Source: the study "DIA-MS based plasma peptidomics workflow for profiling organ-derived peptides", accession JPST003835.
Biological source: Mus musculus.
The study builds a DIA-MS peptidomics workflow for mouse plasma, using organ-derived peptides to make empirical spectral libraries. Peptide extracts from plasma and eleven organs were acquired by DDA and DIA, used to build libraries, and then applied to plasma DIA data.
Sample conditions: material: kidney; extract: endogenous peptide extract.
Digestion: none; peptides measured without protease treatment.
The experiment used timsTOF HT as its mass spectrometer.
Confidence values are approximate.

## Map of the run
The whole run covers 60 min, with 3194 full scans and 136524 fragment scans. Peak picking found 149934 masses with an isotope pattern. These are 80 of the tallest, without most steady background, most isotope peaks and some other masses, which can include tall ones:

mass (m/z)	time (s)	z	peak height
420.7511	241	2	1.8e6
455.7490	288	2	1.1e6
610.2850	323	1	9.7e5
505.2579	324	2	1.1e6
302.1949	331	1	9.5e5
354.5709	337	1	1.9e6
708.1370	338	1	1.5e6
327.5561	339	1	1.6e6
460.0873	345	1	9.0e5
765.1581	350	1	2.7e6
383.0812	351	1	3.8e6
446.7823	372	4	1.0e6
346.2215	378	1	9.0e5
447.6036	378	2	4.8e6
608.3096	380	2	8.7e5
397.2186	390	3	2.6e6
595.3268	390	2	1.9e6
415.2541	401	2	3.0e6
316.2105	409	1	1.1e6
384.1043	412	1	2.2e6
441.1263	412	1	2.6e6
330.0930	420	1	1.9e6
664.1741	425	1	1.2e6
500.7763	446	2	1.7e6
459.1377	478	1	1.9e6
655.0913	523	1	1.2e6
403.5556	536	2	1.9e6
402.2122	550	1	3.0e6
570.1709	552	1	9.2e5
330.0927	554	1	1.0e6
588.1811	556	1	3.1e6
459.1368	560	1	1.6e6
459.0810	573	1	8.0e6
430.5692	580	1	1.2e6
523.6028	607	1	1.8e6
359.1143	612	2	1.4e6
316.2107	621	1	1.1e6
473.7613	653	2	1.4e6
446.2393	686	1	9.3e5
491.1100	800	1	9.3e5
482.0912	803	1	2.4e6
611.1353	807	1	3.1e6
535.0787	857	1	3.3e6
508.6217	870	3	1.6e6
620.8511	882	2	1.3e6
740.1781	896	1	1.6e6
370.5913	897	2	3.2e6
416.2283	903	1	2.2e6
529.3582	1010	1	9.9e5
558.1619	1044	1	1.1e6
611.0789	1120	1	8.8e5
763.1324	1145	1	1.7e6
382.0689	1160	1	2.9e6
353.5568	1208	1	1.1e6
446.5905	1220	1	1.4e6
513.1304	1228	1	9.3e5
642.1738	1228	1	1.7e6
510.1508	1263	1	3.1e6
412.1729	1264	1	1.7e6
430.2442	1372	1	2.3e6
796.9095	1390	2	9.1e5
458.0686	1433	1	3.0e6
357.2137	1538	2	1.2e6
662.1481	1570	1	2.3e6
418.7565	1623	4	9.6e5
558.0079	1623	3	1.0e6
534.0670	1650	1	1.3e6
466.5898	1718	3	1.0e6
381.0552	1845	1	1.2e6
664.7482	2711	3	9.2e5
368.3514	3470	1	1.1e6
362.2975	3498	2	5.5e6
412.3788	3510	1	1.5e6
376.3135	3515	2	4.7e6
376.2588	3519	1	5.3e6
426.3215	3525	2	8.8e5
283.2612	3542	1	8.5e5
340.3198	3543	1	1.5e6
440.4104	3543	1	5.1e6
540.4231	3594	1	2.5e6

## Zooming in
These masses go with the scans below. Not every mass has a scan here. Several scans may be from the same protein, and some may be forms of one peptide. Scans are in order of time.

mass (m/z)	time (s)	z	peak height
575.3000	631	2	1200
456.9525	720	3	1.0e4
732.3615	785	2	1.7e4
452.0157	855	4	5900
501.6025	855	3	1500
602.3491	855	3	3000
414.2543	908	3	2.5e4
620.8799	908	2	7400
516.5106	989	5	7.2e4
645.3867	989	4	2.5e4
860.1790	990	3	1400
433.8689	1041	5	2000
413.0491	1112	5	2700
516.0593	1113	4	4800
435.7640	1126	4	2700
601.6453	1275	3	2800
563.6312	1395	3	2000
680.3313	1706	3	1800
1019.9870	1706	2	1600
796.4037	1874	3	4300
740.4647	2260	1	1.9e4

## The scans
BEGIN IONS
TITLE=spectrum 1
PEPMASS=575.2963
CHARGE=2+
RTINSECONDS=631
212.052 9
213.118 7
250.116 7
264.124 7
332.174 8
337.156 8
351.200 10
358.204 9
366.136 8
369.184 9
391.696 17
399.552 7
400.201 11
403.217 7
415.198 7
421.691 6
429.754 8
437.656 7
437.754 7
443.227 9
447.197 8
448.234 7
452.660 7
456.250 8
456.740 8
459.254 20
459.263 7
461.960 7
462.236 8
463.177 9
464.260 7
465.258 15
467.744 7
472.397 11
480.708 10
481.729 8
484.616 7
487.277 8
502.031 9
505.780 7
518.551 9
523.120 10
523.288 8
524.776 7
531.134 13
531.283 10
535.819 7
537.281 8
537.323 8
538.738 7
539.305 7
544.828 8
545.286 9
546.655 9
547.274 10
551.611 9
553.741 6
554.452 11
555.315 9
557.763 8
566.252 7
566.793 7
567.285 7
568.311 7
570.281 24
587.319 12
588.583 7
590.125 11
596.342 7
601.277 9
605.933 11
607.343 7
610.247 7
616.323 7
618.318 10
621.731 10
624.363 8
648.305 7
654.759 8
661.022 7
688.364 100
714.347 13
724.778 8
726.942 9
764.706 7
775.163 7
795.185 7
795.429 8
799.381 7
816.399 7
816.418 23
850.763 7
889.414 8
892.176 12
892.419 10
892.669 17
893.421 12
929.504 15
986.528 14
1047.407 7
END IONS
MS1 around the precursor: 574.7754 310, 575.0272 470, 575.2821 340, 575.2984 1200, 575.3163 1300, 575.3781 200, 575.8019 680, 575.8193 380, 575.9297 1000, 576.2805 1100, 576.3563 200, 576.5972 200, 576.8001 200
Identified fragments:
y4	358.204
y5 +T	459.254
y6 +Q	587.319
y7 +T	688.364
y8 +Q	816.418
y9 +L	929.504
y9(2+)	465.258
y10 +G	986.528
b4	462.236
y6-NH3	570.281
y8-NH3	799.381
y8-NH3(2+)	400.201
y9-H2O(2+)	456.250
y9-NH3(2+)	456.740
b9-NH3	889.414
prec-NH3(2+)	566.793
Best hit: YGLQTQTGGPK
Conf.: 99%

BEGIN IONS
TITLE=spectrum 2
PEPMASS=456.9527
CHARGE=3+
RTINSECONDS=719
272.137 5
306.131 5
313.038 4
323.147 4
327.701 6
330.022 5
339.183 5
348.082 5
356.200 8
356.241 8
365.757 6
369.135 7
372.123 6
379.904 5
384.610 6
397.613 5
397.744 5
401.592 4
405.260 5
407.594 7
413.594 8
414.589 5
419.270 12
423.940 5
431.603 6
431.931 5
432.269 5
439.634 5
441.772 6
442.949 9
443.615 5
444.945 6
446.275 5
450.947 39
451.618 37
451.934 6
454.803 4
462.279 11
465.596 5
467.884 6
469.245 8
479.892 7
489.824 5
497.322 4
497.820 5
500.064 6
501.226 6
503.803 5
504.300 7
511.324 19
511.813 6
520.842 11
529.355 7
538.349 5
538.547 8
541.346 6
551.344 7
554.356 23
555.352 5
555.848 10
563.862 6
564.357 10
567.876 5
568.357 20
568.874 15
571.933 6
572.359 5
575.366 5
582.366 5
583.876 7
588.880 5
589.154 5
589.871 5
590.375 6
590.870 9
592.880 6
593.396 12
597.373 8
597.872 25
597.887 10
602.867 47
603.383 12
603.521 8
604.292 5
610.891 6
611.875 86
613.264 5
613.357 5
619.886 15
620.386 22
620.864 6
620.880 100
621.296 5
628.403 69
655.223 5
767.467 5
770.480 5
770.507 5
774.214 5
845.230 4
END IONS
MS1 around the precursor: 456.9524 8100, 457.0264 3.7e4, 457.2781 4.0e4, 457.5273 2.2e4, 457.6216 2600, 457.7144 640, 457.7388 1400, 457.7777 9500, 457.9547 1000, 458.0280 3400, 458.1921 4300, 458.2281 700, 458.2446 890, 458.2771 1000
Identified fragments:
y6(2+)	365.757
y10(2+)	592.880
y11(2+) +A	628.403
y11(3+)	419.270
b4	469.245
b7 +LGK	767.467
b8(2+) +R	462.279
b9(2+) +V	511.813
b10(2+) +L	568.357
b11(2+) +S	611.875
y7-NH3	770.480
y10-H2O(2+)	583.876
y11-NH3(2+)	619.886
b11-H2O(2+)	602.867
prec-H2O(3+)	450.947
y11-NH3(2+) M+1	620.386
Best hit: [Acetyl]-AAQRLGKRVLSK
Conf.: 90%

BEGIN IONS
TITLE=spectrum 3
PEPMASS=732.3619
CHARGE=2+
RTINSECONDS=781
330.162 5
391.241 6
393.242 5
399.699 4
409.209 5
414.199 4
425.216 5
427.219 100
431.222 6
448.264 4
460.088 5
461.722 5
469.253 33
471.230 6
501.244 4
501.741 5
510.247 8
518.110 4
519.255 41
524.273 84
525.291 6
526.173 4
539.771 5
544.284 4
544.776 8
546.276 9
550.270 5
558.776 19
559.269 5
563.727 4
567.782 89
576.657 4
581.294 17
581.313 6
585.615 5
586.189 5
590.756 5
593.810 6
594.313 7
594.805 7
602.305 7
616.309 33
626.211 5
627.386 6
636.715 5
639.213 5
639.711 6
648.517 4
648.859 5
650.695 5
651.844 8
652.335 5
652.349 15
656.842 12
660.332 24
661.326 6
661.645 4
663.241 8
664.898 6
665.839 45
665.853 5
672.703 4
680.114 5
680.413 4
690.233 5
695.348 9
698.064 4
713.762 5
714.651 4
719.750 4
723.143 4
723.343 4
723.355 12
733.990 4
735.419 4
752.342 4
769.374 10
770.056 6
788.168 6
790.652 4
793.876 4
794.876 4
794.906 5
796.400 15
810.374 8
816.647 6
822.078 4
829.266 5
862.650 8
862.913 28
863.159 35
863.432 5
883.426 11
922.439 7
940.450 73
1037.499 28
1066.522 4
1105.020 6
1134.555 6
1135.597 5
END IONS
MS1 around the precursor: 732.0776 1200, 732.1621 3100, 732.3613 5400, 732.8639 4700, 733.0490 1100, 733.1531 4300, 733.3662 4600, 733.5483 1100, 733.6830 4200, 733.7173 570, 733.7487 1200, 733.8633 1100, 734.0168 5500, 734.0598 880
Identified fragments:
y4	427.219
y5 +P	524.273
y6 +G	581.294
y8 +TS	769.374
y13(2+)	660.332
b5	469.253
b7 +PE	695.348
b8 +T	796.400
b9 +S	883.426
b10 +G	940.450
b11 +P	1037.499
b11(2+)	519.255
b12 +P	1134.555
b12(2+)	567.782
b13(2+) +P	616.309
b14(2+) +V	665.839
y4-H2O	409.209
b10-H2O	922.439
b10-H2O(2+)	461.722
b11-H2O(2+)	510.247
b12-H2O(2+)	558.776
b12-NH3(2+)	559.269
b14-H2O(2+)	656.842
prec-H2O(2+)	723.355
Best hit: GSPRAPETSGPPPVD
Conf.: 99%

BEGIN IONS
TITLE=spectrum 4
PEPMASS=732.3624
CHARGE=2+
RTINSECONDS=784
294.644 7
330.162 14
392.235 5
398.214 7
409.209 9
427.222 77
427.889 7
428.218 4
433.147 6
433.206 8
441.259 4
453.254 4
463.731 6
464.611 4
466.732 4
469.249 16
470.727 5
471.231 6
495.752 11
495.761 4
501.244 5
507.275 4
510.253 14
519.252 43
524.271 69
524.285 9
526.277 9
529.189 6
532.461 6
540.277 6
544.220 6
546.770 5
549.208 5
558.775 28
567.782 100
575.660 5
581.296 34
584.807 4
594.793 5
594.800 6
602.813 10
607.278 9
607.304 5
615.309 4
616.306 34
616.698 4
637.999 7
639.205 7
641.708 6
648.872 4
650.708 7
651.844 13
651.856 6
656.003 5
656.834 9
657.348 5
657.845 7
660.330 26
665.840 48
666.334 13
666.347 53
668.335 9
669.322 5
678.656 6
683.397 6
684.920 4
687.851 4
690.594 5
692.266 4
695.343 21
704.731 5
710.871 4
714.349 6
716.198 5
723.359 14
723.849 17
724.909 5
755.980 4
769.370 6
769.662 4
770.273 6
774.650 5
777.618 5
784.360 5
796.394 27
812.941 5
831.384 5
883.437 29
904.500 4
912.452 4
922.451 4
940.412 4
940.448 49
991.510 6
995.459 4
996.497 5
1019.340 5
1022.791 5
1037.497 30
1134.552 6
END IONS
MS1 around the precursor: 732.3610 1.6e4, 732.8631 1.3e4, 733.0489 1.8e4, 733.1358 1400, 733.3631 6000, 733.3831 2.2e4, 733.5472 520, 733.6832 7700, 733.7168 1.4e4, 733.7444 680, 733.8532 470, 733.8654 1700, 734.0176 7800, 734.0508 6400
Same precursor as scan 3 and at about the same time. The peaks in common include that scan's b12(2+), b13(2+), b14(2+), y4, y5, y6, y8 and y13(2+).
Identified fragments:
y3 +PVD	330.162
y4 +P	427.222
y5 +P	524.271
y6 +G	581.296
y7 +S	668.335
y8 +T	769.370
y10 +PE	995.459
y13(2+) +PRA	660.330
b4	398.214
b5 +A	469.249
b7 +PE	695.343
b8 +T	796.394
b9 +S	883.437
b10 +G	940.448
b10(2+)	470.727
b11 +P	1037.497
b11(2+)	519.252
b12 +P	1134.552
b12(2+)	567.782
b13(2+) +P	616.306
b14(2+) +V	665.840
y4-H2O	409.209
b9-H2O(2+)	433.206
b10-H2O	922.451
b11-H2O(2+)	510.253
b12-H2O(2+)	558.775
b13-H2O(2+)	607.304
b14-H2O(2+)	656.834
a5	441.259
a10	912.452
prec-H2O(2+)	723.359
prec-NH3(2+)	723.849
b14(2+) M+1	666.347
Best hit: GSPRAPETSGPPPVD
Conf.: 99%

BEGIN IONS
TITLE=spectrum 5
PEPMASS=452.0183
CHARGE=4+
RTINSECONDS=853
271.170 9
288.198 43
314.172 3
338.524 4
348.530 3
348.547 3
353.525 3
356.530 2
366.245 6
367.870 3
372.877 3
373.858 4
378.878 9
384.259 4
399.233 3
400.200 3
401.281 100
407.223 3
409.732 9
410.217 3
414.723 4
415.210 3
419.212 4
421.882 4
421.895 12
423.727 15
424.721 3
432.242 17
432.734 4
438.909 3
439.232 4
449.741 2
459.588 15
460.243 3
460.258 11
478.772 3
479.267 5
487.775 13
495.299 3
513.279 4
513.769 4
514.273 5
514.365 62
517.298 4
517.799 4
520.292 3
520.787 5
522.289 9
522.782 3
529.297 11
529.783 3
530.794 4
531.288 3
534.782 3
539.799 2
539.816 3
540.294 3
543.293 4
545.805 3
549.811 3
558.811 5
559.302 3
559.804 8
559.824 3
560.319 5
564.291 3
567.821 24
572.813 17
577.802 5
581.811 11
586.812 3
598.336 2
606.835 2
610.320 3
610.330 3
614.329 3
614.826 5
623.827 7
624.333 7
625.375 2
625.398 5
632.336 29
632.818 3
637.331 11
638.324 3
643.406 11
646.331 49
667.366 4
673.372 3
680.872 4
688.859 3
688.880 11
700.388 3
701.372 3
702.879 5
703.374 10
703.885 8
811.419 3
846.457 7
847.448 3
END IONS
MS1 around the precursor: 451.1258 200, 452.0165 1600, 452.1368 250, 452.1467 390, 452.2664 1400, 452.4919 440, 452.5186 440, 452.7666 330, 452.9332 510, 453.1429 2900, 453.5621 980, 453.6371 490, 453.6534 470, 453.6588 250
Identified fragments:
y2 +IR	288.198
y3 +L	401.281
y4 +L	514.365
y5 +E	643.406
b3 +EIR	399.233
b6 +RYQ	846.457
b6(2+)	423.727
b7(2+) +K	487.775
b8(2+) +S	531.288
b9(2+) +T	581.811
b10(2+) +E	646.331
b11(2+) +L	702.879
y2-NH3	271.170
y3-NH3	384.259
y5-H2O	625.398
b5-H2O	700.388
b5-NH3	701.372
b6-H2O(2+)	414.723
b6-NH3(2+)	415.210
b7-H2O(2+)	478.772
b7-NH3(2+)	479.267
b8-H2O(2+)	522.289
b8-NH3(2+)	522.782
b9-H2O(2+)	572.813
b10-H2O(2+)	637.331
Best hit: EIRRYQKSTELLIR
Conf.: 99%

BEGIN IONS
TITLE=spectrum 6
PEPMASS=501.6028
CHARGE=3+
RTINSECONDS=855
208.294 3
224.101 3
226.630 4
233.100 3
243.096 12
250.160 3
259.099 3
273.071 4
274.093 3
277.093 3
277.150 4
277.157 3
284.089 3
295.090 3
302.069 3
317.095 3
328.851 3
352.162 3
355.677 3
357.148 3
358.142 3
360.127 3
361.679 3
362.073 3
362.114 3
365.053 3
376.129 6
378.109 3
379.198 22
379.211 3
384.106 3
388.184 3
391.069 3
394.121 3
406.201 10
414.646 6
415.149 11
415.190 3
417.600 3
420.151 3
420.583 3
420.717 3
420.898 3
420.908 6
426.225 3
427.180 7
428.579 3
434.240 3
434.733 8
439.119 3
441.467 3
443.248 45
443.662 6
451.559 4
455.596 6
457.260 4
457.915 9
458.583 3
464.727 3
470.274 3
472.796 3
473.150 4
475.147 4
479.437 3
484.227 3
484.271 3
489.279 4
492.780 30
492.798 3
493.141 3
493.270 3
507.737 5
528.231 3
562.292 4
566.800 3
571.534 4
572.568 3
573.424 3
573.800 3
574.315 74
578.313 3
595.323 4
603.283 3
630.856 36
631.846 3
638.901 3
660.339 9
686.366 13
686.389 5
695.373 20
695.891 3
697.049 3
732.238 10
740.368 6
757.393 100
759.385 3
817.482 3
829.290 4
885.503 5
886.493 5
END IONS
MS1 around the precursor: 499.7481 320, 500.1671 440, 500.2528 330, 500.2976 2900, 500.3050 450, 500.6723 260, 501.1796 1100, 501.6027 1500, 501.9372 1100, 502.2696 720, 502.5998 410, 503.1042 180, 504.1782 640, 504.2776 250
Identified fragments:
y4	489.279
y6 +GN	660.339
y7 +P	757.393
y7(2+)	379.198
y8 +K	885.503
y8(2+)	443.248
y9(2+) +V	492.780
y10(2+) +Y	574.315
y11(2+) +L	630.856
y11(3+)	420.908
y12(2+) +E	695.373
b2 +[Acetyl]-AE	243.096
y7-NH3	740.368
y8-H2O(2+)	434.240
y8-NH3(2+)	434.733
y9-NH3(2+)	484.271
y12-H2O(2+)	686.366
Best hit: [Acetyl]-AELYVKPGNKERG
Conf.: 99%

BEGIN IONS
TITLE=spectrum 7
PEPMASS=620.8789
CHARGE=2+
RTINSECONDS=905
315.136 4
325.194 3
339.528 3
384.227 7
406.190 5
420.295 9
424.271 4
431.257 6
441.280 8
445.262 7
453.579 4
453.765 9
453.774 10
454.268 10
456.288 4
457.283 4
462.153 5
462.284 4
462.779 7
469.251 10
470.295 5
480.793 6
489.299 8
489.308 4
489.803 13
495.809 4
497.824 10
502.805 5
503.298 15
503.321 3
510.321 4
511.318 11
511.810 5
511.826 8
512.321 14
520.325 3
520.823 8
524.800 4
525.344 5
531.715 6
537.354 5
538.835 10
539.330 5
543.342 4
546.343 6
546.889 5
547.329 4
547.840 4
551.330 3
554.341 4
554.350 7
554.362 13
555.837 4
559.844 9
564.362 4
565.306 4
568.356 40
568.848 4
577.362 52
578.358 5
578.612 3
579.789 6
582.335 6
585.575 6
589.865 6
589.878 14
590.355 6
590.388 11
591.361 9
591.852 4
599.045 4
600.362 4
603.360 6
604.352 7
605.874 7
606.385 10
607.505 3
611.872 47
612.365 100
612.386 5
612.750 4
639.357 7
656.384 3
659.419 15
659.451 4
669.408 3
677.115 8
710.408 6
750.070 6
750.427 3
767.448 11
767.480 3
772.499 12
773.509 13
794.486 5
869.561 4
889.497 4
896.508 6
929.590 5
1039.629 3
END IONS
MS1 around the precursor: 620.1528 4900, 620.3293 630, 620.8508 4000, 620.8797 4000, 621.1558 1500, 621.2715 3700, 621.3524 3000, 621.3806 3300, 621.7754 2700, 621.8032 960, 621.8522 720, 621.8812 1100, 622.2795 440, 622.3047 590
Compared with scan 2, the neutral mass is about 128.09 Da lighter. Shared peaks include that scan's b4, b8(2+), b9(2+) and b10(2+). Shifted by that mass, divided by the ion's charge: scan 2's y11(2+) to 564.362 (y10(2+) here).
Identified fragments:
y6	659.419
y7 +L	772.499
y10(2+) +AQR	564.362
b4	469.251
b5 +L	582.335
b6 +G	639.357
b7 +K	767.448
b7(2+)	384.227
b8(2+) +R	462.284
b9(2+) +V	511.810
b10(2+) +L	568.356
y4-H2O	456.288
y4-NH3	457.283
y9-NH3	1039.629
y9-NH3(2+)	520.325
y10-NH3(2+)	555.837
b5-NH3	565.306
b7-NH3	750.427
b8-NH3(2+)	453.765
b9-H2O(2+)	502.805
b9-NH3(2+)	503.298
b10-NH3(2+)	559.844
a5	554.341
prec-H2O(2+)	611.872
prec-NH3(2+)	612.365
Best hit: [Acetyl]-AAQRLGKRVLS
Conf.: 99%

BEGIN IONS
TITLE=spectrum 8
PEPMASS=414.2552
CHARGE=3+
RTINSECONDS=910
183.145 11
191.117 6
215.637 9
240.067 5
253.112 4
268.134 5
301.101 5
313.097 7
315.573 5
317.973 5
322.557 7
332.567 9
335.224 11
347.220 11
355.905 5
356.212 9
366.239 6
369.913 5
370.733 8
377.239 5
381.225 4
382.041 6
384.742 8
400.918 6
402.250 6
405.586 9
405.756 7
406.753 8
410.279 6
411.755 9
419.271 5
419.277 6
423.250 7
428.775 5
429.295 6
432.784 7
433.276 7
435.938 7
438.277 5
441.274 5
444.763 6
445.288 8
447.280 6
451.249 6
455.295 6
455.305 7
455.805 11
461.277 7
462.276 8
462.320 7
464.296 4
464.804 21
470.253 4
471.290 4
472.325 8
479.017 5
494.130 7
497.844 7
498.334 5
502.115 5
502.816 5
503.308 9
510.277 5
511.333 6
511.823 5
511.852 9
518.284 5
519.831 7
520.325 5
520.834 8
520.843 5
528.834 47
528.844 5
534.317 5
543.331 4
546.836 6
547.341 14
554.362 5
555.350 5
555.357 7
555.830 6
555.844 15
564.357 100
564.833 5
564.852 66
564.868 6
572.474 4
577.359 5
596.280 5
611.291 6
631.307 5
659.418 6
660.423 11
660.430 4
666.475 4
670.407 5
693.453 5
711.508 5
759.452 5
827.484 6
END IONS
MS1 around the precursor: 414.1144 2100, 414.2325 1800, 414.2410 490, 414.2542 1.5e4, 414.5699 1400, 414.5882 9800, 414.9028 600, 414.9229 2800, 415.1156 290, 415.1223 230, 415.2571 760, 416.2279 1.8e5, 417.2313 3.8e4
Same neutral mass as scan 7, at another charge and at about the same time. Shared peaks include that scan's b8(2+), y6 and y10(2+).
Identified fragments:
y6	659.418
y8(2+) +RL	464.804
y9(2+) +Q	528.834
y10(2+) +A	564.357
b8(2+)	462.276
b9(2+) +V	511.823
y8-H2O(2+)	455.805
y9-H2O(2+)	519.831
y9-NH3(2+)	520.325
y10-H2O(2+)	555.350
y10-NH3(2+)	555.844
b4-H2O	451.249
b9-H2O(2+)	502.816
b9-NH3(2+)	503.308
int(RLGK)	455.305
Best hit: [Acetyl]-AAQRLGKRVLS
Conf.: 99%

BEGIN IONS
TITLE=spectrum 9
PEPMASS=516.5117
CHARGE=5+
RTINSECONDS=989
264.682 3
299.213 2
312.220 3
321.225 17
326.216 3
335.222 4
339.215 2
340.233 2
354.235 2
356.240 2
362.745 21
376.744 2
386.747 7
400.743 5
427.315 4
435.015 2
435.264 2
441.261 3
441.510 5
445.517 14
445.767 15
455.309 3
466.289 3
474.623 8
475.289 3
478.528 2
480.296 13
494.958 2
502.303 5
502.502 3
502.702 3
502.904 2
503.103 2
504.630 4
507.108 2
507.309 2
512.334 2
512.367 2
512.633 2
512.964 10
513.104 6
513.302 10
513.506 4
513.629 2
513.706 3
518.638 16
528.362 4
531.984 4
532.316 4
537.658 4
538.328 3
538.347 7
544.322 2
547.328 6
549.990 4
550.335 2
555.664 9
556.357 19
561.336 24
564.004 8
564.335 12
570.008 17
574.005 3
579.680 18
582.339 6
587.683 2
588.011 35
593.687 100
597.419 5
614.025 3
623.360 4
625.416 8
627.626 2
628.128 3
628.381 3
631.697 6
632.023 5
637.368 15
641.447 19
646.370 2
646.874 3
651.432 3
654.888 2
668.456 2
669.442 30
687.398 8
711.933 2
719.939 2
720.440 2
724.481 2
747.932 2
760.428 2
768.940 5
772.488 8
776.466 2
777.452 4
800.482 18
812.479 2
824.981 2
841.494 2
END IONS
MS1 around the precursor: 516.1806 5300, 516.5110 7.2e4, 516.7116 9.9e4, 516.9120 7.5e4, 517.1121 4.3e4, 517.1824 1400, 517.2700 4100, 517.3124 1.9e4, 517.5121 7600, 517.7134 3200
Identified fragments:
y8(2+)	507.309
y12(2+)	719.939
y12(3+)	480.296
y13(2+) +D	777.452
y13(3+)	518.638
y14(2+) +K	841.494
y14(3+)	561.336
y15(3+) +P	593.687
y16(3+) +M	637.368
y21(5+)	502.303
b3 +AKR	356.240
b4 +V	455.309
b5 +T	556.357
b6 +I	669.442
b6(2+)	335.222
b7 +M	800.482
b7(2+)	400.743
y11-NH3(2+)	654.888
y13-NH3(2+)	768.940
b3-NH3	339.215
b5-H2O	538.347
b6-H2O	651.432
b6-H2O(2+)	326.216
a4	427.315
a5	528.362
a6	641.447
a7	772.488
prec-NH3(5+)	513.104
y21(5+) M+1	502.502
y21(5+) M+2	502.702
y21(5+) M+3	502.904
prec-NH3(5+) M+1	513.302
prec-NH3(5+) M+2	513.506
prec-NH3(5+) M+3	513.706
y12(2+) M+1	720.440
Best hit: AKRVTIMPKDIQLARRIRGERA
Conf.: 90%

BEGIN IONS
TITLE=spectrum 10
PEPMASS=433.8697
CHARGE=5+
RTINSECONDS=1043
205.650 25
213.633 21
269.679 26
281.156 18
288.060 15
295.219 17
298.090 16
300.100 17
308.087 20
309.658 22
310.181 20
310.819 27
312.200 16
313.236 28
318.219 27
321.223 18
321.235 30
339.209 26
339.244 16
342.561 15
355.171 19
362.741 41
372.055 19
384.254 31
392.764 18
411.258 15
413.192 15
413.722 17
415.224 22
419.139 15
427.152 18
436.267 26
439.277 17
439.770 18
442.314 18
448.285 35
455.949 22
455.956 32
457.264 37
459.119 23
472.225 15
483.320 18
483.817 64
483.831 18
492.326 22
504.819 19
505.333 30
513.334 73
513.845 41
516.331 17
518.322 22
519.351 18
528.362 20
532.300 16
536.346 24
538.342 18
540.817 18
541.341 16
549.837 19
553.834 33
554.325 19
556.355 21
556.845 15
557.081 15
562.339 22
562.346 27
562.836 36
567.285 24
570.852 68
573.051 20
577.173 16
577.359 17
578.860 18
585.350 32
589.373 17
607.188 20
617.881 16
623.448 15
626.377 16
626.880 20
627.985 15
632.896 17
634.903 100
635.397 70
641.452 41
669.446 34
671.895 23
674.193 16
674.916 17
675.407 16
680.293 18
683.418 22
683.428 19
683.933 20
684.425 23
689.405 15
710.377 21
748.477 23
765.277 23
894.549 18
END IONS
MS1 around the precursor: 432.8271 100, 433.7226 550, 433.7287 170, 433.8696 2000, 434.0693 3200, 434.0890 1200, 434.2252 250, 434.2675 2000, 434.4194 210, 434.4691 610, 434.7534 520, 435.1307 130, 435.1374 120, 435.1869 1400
Relative to scan 9, the neutral mass is about 413.21 Da lighter. Shared peaks include that scan's b5 and b6. Shifted by that mass, divided by the ion's charge: scan 9's y12(2+) to 513.334 (y8(2+) here), y12(3+) to 342.561 (y8(3+) here), y13(2+) to 570.852 (y9(2+) here), y14(2+) to 634.903 (y10(2+) here), y15(3+) to 455.956 (y11(3+) here).
Identified fragments:
y6(2+)	392.764
y8(2+) +IQ	513.334
y8(3+)	342.561
y9(2+) +D	570.852
y10(2+) +K	634.903
y11(2+) +P	683.428
y11(3+)	455.956
b5	556.355
b6 +I	669.446
y6-NH3(2+)	384.254
y7-NH3(2+)	448.285
y8-NH3(2+)	504.819
y9-NH3(2+)	562.339
y10-NH3(2+)	626.377
y11-NH3(2+)	674.916
b3-NH3	339.209
b5-H2O	538.342
b5-H2O(2+)	269.679
a5	528.362
int(MPKD)	472.225
y10-NH3(2+) M+1	626.880
y11(2+) M+1	683.933
Best hit: AKRVTIMPKDIQLARRIR
Conf.: 90%

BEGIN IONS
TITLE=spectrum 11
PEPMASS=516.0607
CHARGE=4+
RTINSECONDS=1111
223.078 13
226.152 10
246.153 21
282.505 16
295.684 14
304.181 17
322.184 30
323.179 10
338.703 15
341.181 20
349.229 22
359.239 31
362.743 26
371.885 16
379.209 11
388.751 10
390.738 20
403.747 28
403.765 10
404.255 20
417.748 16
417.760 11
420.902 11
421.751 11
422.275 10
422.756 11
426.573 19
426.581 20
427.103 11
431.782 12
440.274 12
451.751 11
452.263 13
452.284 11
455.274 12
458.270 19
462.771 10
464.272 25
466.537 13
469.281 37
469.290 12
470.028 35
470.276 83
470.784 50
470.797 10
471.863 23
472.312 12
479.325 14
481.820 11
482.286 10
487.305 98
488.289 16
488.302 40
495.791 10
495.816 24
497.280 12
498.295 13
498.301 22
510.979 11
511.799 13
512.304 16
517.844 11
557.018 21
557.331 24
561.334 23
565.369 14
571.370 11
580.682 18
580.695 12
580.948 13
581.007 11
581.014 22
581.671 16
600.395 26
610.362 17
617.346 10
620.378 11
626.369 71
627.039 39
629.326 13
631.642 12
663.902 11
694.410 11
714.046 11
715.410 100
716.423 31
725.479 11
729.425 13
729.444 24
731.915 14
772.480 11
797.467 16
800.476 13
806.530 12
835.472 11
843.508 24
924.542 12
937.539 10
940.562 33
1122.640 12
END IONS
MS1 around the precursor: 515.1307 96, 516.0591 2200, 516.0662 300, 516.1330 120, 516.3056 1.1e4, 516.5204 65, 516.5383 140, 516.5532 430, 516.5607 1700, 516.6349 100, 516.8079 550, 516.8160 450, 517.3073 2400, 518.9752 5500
Identified fragments:
y2 +AR	246.153
y3 +L	359.239
y4 +Q	487.305
y5 +I	600.395
y6 +D	715.410
y7 +K	843.508
y8 +P	940.562
y8(2+)	470.784
y15(3+)	580.682
y16(3+) +H	626.369
y16(4+)	470.028
y17(4+) +I	498.301
b3 +AIH	322.184
b7(2+)	388.751
b9(2+) +TI	495.816
b10(2+) +M	561.334
y4-H2O	469.290
y4-NH3	470.276
b3-H2O	304.181
prec-NH3(4+)	511.799
int(PKD)	341.181
Best hit: AIHAKRVTIMPKDIQLAR
Conf.: 99%

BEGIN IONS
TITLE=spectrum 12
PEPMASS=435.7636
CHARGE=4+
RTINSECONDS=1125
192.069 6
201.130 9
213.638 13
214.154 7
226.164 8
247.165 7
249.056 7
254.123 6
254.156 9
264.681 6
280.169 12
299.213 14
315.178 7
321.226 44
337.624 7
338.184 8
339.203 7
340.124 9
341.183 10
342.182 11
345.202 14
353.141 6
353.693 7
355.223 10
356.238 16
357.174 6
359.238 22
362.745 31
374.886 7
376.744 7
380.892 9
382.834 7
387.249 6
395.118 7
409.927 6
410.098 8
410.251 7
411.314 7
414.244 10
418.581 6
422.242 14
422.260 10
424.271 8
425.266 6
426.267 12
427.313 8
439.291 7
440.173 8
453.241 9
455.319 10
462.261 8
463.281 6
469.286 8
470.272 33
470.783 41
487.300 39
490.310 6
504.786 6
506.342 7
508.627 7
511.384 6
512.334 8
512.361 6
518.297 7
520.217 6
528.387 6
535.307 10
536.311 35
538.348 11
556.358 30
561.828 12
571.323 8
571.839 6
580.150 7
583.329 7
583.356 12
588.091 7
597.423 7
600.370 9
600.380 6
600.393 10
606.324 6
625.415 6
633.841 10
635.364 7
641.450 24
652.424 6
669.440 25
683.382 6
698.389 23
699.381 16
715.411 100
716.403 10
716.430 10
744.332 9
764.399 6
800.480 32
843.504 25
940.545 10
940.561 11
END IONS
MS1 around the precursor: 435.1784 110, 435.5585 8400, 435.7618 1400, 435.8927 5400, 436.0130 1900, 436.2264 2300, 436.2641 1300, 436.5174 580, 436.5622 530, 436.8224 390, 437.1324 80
Relative to scan 11, this peptide measures about 321.19 Da lighter. Recurring here: that scan's y3, y4, y5, y6, y7, y8 and y8(2+).
Identified fragments:
y3 +LAR	359.238
y4 +Q	487.300
y5 +I	600.380
y6 +D	715.411
y7 +K	843.504
y7(2+)	422.260
y8 +P	940.561
y8(2+)	470.783
y9(2+) +M	536.311
b3 +AKR	356.238
b5 +VT	556.358
b6 +I	669.440
b7 +M	800.480
b10(3+) +PKD	380.892
b11(3+) +I	418.581
y4-H2O	469.286
y4-NH3	470.272
y5-NH3	583.356
y6-NH3	698.389
b5-H2O	538.348
b6-NH3	652.424
b10-H2O(2+)	561.828
a6	641.450
int(PKD)	341.183
Best hit: AKRVTIMPKDIQLAR
Conf.: 99%

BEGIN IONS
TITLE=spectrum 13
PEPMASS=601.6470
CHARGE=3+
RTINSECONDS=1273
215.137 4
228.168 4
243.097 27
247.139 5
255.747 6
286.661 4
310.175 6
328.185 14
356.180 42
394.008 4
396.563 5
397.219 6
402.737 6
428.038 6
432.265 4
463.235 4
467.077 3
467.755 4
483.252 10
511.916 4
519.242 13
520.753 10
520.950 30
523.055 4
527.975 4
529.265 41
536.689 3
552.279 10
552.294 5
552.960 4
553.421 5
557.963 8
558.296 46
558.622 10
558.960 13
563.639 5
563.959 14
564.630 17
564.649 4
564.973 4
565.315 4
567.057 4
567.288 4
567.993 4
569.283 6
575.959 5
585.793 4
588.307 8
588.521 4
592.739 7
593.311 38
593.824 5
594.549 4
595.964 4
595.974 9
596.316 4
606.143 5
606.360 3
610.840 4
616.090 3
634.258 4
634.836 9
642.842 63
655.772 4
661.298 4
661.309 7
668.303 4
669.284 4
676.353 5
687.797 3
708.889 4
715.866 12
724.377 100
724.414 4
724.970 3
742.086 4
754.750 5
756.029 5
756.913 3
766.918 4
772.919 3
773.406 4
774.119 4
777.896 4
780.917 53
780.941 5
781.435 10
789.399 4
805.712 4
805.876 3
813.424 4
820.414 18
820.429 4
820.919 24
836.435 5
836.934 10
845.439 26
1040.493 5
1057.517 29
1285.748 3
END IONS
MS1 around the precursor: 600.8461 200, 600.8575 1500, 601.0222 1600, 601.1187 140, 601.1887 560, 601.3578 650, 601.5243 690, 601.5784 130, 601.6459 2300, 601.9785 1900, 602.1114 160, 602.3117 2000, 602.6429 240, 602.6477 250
Relative to scan 6, this peptide measures about 300.13 Da heavier. Recurring here: that scan's b2. Moved by the same mass, divided by the ion's charge: scan 6's y4 to 789.399 (y6 here), y7 to 1057.517 (y9 here), y7(2+) to 529.265 (y9(2+) here), y8(2+) to 593.311 (y10(2+) here), y9(2+) to 642.842 (y11(2+) here).
Identified fragments:
y5	661.309
y6 +K	789.399
y9 +PGN	1057.517
y9(2+)	529.265
y10(2+) +K	593.311
y11(2+) +V	642.842
y12(2+) +Y	724.377
y12(3+)	483.252
y13(2+) +L	780.917
y13(3+)	520.950
y14(2+) +E	845.439
y14(3+)	563.959
b2 +[Acetyl]-AE	243.097
b3 +L	356.180
b4 +Y	519.242
y9-NH3	1040.493
y9-NH3(2+)	520.753
y12-NH3(2+)	715.866
y14-H2O(2+)	836.435
y14-NH3(2+)	836.934
a3	328.185
prec-NH3(3+)	595.964
int(KPGN)	397.219
Best hit: [Acetyl]-AELYVKPGNKERGWN
Conf.: 99%

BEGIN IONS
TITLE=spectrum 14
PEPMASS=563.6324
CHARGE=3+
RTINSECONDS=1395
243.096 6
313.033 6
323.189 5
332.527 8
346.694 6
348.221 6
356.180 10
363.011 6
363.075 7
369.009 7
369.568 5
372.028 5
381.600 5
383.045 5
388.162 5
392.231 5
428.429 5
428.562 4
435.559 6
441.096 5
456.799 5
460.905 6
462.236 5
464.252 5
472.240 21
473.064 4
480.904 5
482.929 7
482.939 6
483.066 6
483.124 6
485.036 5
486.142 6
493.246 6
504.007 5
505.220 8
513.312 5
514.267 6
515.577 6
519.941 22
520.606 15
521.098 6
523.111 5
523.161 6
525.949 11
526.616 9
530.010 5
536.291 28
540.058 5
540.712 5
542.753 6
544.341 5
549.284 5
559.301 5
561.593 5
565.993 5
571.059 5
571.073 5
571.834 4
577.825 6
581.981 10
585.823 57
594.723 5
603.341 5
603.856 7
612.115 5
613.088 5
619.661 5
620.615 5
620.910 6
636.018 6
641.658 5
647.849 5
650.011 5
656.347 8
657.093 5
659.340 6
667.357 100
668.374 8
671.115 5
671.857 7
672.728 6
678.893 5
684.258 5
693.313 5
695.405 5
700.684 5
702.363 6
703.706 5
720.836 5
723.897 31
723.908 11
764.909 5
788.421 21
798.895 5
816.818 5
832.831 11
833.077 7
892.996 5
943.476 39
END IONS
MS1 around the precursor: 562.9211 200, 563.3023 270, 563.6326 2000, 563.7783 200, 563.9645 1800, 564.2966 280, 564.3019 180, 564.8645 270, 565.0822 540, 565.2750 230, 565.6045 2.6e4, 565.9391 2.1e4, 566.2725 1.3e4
Against scan 13, the neutral mass is about 114.04 Da lighter. Recurring here: that scan's b2 and b3. Shifted by that mass, divided by the ion's charge: that scan's y9 to 943.476 (y8 here), y9(2+) to 472.240 (y8(2+) here), y10(2+) to 536.291 (y9(2+) here), y11(2+) to 585.823 (y10(2+) here), y12(2+) to 667.357 (y11(2+) here).
Identified fragments:
y8	943.476
y8(2+)	472.240
y9(2+) +K	536.291
y10(2+) +V	585.823
y11(2+) +Y	667.357
y12(2+) +L	723.897
y13(2+) +E	788.421
y13(3+)	525.949
b2 +[Acetyl]-AE	243.096
b3 +L	356.180
Best hit: [Acetyl]-AELYVKPGNKERGW
Conf.: 90%

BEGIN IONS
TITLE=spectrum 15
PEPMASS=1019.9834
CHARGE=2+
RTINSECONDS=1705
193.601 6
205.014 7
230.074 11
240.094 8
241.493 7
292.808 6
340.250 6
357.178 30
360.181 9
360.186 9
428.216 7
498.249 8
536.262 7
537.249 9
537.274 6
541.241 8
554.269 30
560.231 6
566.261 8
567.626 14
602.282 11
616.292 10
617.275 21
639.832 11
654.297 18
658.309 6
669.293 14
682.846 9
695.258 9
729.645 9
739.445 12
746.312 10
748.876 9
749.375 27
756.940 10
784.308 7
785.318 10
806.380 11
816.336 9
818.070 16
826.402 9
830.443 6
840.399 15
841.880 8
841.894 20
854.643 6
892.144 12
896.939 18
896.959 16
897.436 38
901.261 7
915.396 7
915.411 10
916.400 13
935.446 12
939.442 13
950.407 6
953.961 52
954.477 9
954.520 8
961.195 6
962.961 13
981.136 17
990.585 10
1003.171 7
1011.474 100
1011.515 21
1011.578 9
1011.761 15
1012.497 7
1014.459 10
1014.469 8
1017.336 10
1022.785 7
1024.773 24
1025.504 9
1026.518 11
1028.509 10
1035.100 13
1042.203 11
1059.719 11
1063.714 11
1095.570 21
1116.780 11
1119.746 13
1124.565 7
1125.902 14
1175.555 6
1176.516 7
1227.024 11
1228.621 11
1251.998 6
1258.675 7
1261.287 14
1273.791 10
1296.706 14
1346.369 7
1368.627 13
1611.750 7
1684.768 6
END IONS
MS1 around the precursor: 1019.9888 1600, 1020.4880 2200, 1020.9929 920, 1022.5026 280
Identified fragments:
y3 +LNN	360.186
y5 +GH	554.269
y6 +D	669.293
y7 +D	784.308
y9 +KL	1025.504
y10 +V	1124.565
y14(2+)	748.876
y15 +D	1611.750
y15(2+)	806.380
y16(2+) +A	841.894
b4	357.178
b5 +A	428.216
b9	816.336
b10 +V	915.411
b11 +V	1014.469
b17(2+)	840.399
b18(2+) +L	896.939
b19(2+) +N	953.961
y2-NH3	230.074
y5-NH3	537.249
y19-H2O(2+)	954.477
b3-H2O	240.094
prec-NH3(2+)	1011.474
Best hit: [Acetyl]-AGSVADSDAVVKLDDGHLNN
Conf.: 99%

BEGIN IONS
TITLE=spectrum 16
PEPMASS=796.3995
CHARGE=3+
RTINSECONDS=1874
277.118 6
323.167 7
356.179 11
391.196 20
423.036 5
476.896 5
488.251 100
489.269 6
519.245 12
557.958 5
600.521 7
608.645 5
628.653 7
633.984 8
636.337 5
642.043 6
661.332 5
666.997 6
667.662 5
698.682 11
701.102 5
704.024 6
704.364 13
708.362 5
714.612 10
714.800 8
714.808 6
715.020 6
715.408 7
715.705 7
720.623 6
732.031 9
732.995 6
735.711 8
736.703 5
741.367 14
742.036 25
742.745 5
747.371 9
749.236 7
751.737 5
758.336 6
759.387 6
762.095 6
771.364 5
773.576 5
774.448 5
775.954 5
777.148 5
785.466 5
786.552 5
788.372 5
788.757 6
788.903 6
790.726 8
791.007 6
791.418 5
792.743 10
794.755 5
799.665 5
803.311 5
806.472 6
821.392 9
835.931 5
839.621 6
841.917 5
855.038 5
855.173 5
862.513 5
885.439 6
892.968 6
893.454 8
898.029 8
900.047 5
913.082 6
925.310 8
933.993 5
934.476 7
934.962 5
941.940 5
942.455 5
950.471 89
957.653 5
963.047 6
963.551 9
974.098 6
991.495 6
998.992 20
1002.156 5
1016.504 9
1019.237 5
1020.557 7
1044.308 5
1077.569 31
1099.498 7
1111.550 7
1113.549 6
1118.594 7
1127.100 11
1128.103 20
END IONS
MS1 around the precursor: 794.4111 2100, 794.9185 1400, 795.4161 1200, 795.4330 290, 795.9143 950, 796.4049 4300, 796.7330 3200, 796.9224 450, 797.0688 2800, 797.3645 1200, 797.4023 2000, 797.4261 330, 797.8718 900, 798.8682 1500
Relative to scan 13, this peptide measures about 584.26 Da heavier. Shared peaks include scan 13's b3 and b4. Shifted by that mass, divided by the ion's charge: that scan's y9(2+) to 821.392 (y14(2+) here), y10(2+) to 885.439 (y15(2+) here), y11(2+) to 934.962 (y16(2+) here), y12(2+) to 1016.504 (y17(2+) here), y13(3+) to 715.705 (y18(3+) here).
Identified fragments:
y3 +PQF	391.196
y4 +P	488.251
y14(2+)	821.392
y15(2+) +K	885.439
y16(2+) +V	934.962
y17(2+) +Y	1016.504
y18(3+) +L	715.705
b3 +[Acetyl]-AEL	356.179
b4 +Y	519.245
b11(2+)	636.337
b14(2+) +RGW	835.931
b15(2+) +N	892.968
b16(2+) +D	950.471
b17(2+) +P	998.992
b19(2+) +PQ	1111.550
y2-NH3	277.118
y9-NH3	1099.498
b16-NH3(2+)	941.940
prec-NH3(3+)	790.726
Best hit: [Acetyl]-AELYVKPGNKERGWNDPPQF
Conf.: 99%

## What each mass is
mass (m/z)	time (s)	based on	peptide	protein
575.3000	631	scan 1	YGLQTQTGGPK	Sra1
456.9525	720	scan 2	[Acetyl]-AAQRLGKRVLSK	Ppp1r14a
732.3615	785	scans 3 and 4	GSPRAPETSGPPPVD	Sra1
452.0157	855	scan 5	EIRRYQKSTELLIR	H3-3a (or a close relative)
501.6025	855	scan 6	[Acetyl]-AELYVKPGNKERG	Sra1
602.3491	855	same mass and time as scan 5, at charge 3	EIRRYQKSTELLIR	H3-3a (or a close relative)
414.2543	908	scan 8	[Acetyl]-AAQRLGKRVLS	Ppp1r14a
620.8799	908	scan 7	[Acetyl]-AAQRLGKRVLS	Ppp1r14a
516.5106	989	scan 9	AKRVTIMPKDIQLARRIRGERA	H3-3a (or a close relative)
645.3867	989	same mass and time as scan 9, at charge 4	AKRVTIMPKDIQLARRIRGERA	H3-3a (or a close relative)
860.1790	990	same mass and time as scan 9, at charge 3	AKRVTIMPKDIQLARRIRGERA	H3-3a (or a close relative)
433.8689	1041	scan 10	AKRVTIMPKDIQLARRIR	H3-3a (or a close relative)
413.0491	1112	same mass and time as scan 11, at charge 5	AIHAKRVTIMPKDIQLAR	H3-3a (or a close relative)
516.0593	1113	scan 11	AIHAKRVTIMPKDIQLAR	H3-3a (or a close relative)
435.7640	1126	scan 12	AKRVTIMPKDIQLAR	H3-3a (or a close relative)
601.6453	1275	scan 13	[Acetyl]-AELYVKPGNKERGWN	Sra1
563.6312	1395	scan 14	[Acetyl]-AELYVKPGNKERGW	Sra1
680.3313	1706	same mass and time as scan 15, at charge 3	[Acetyl]-AGSVADSDAVVKLDDGHLNN	Lgalsl
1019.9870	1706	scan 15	[Acetyl]-AGSVADSDAVVKLDDGHLNN	Lgalsl
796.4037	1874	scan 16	[Acetyl]-AELYVKPGNKERGWNDPPQF	Sra1
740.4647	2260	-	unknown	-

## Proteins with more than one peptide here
- Scans 1, 3, 4, 6, 13, 14 and 16: 6 peptides of Steroid receptor RNA activator 1 (Sra1, Q80VJ2). These scans cover residues 2-21, 23-33 and 47-61 of its 220 residues.
- Scans 2, 7 and 8: 2 peptides of Protein phosphatase 1 regulatory subunit 14A (Ppp1r14a, Q91VC7). These scans cover residues 2-13 of its 147 residues.
- Scans 5, 9, 10, 11 and 12: 5 peptides of Histone H3.3 (H3-3a, P84244). These scans cover residues 51-64 and 112-136 of its 136 residues. Each could also come from a close relative.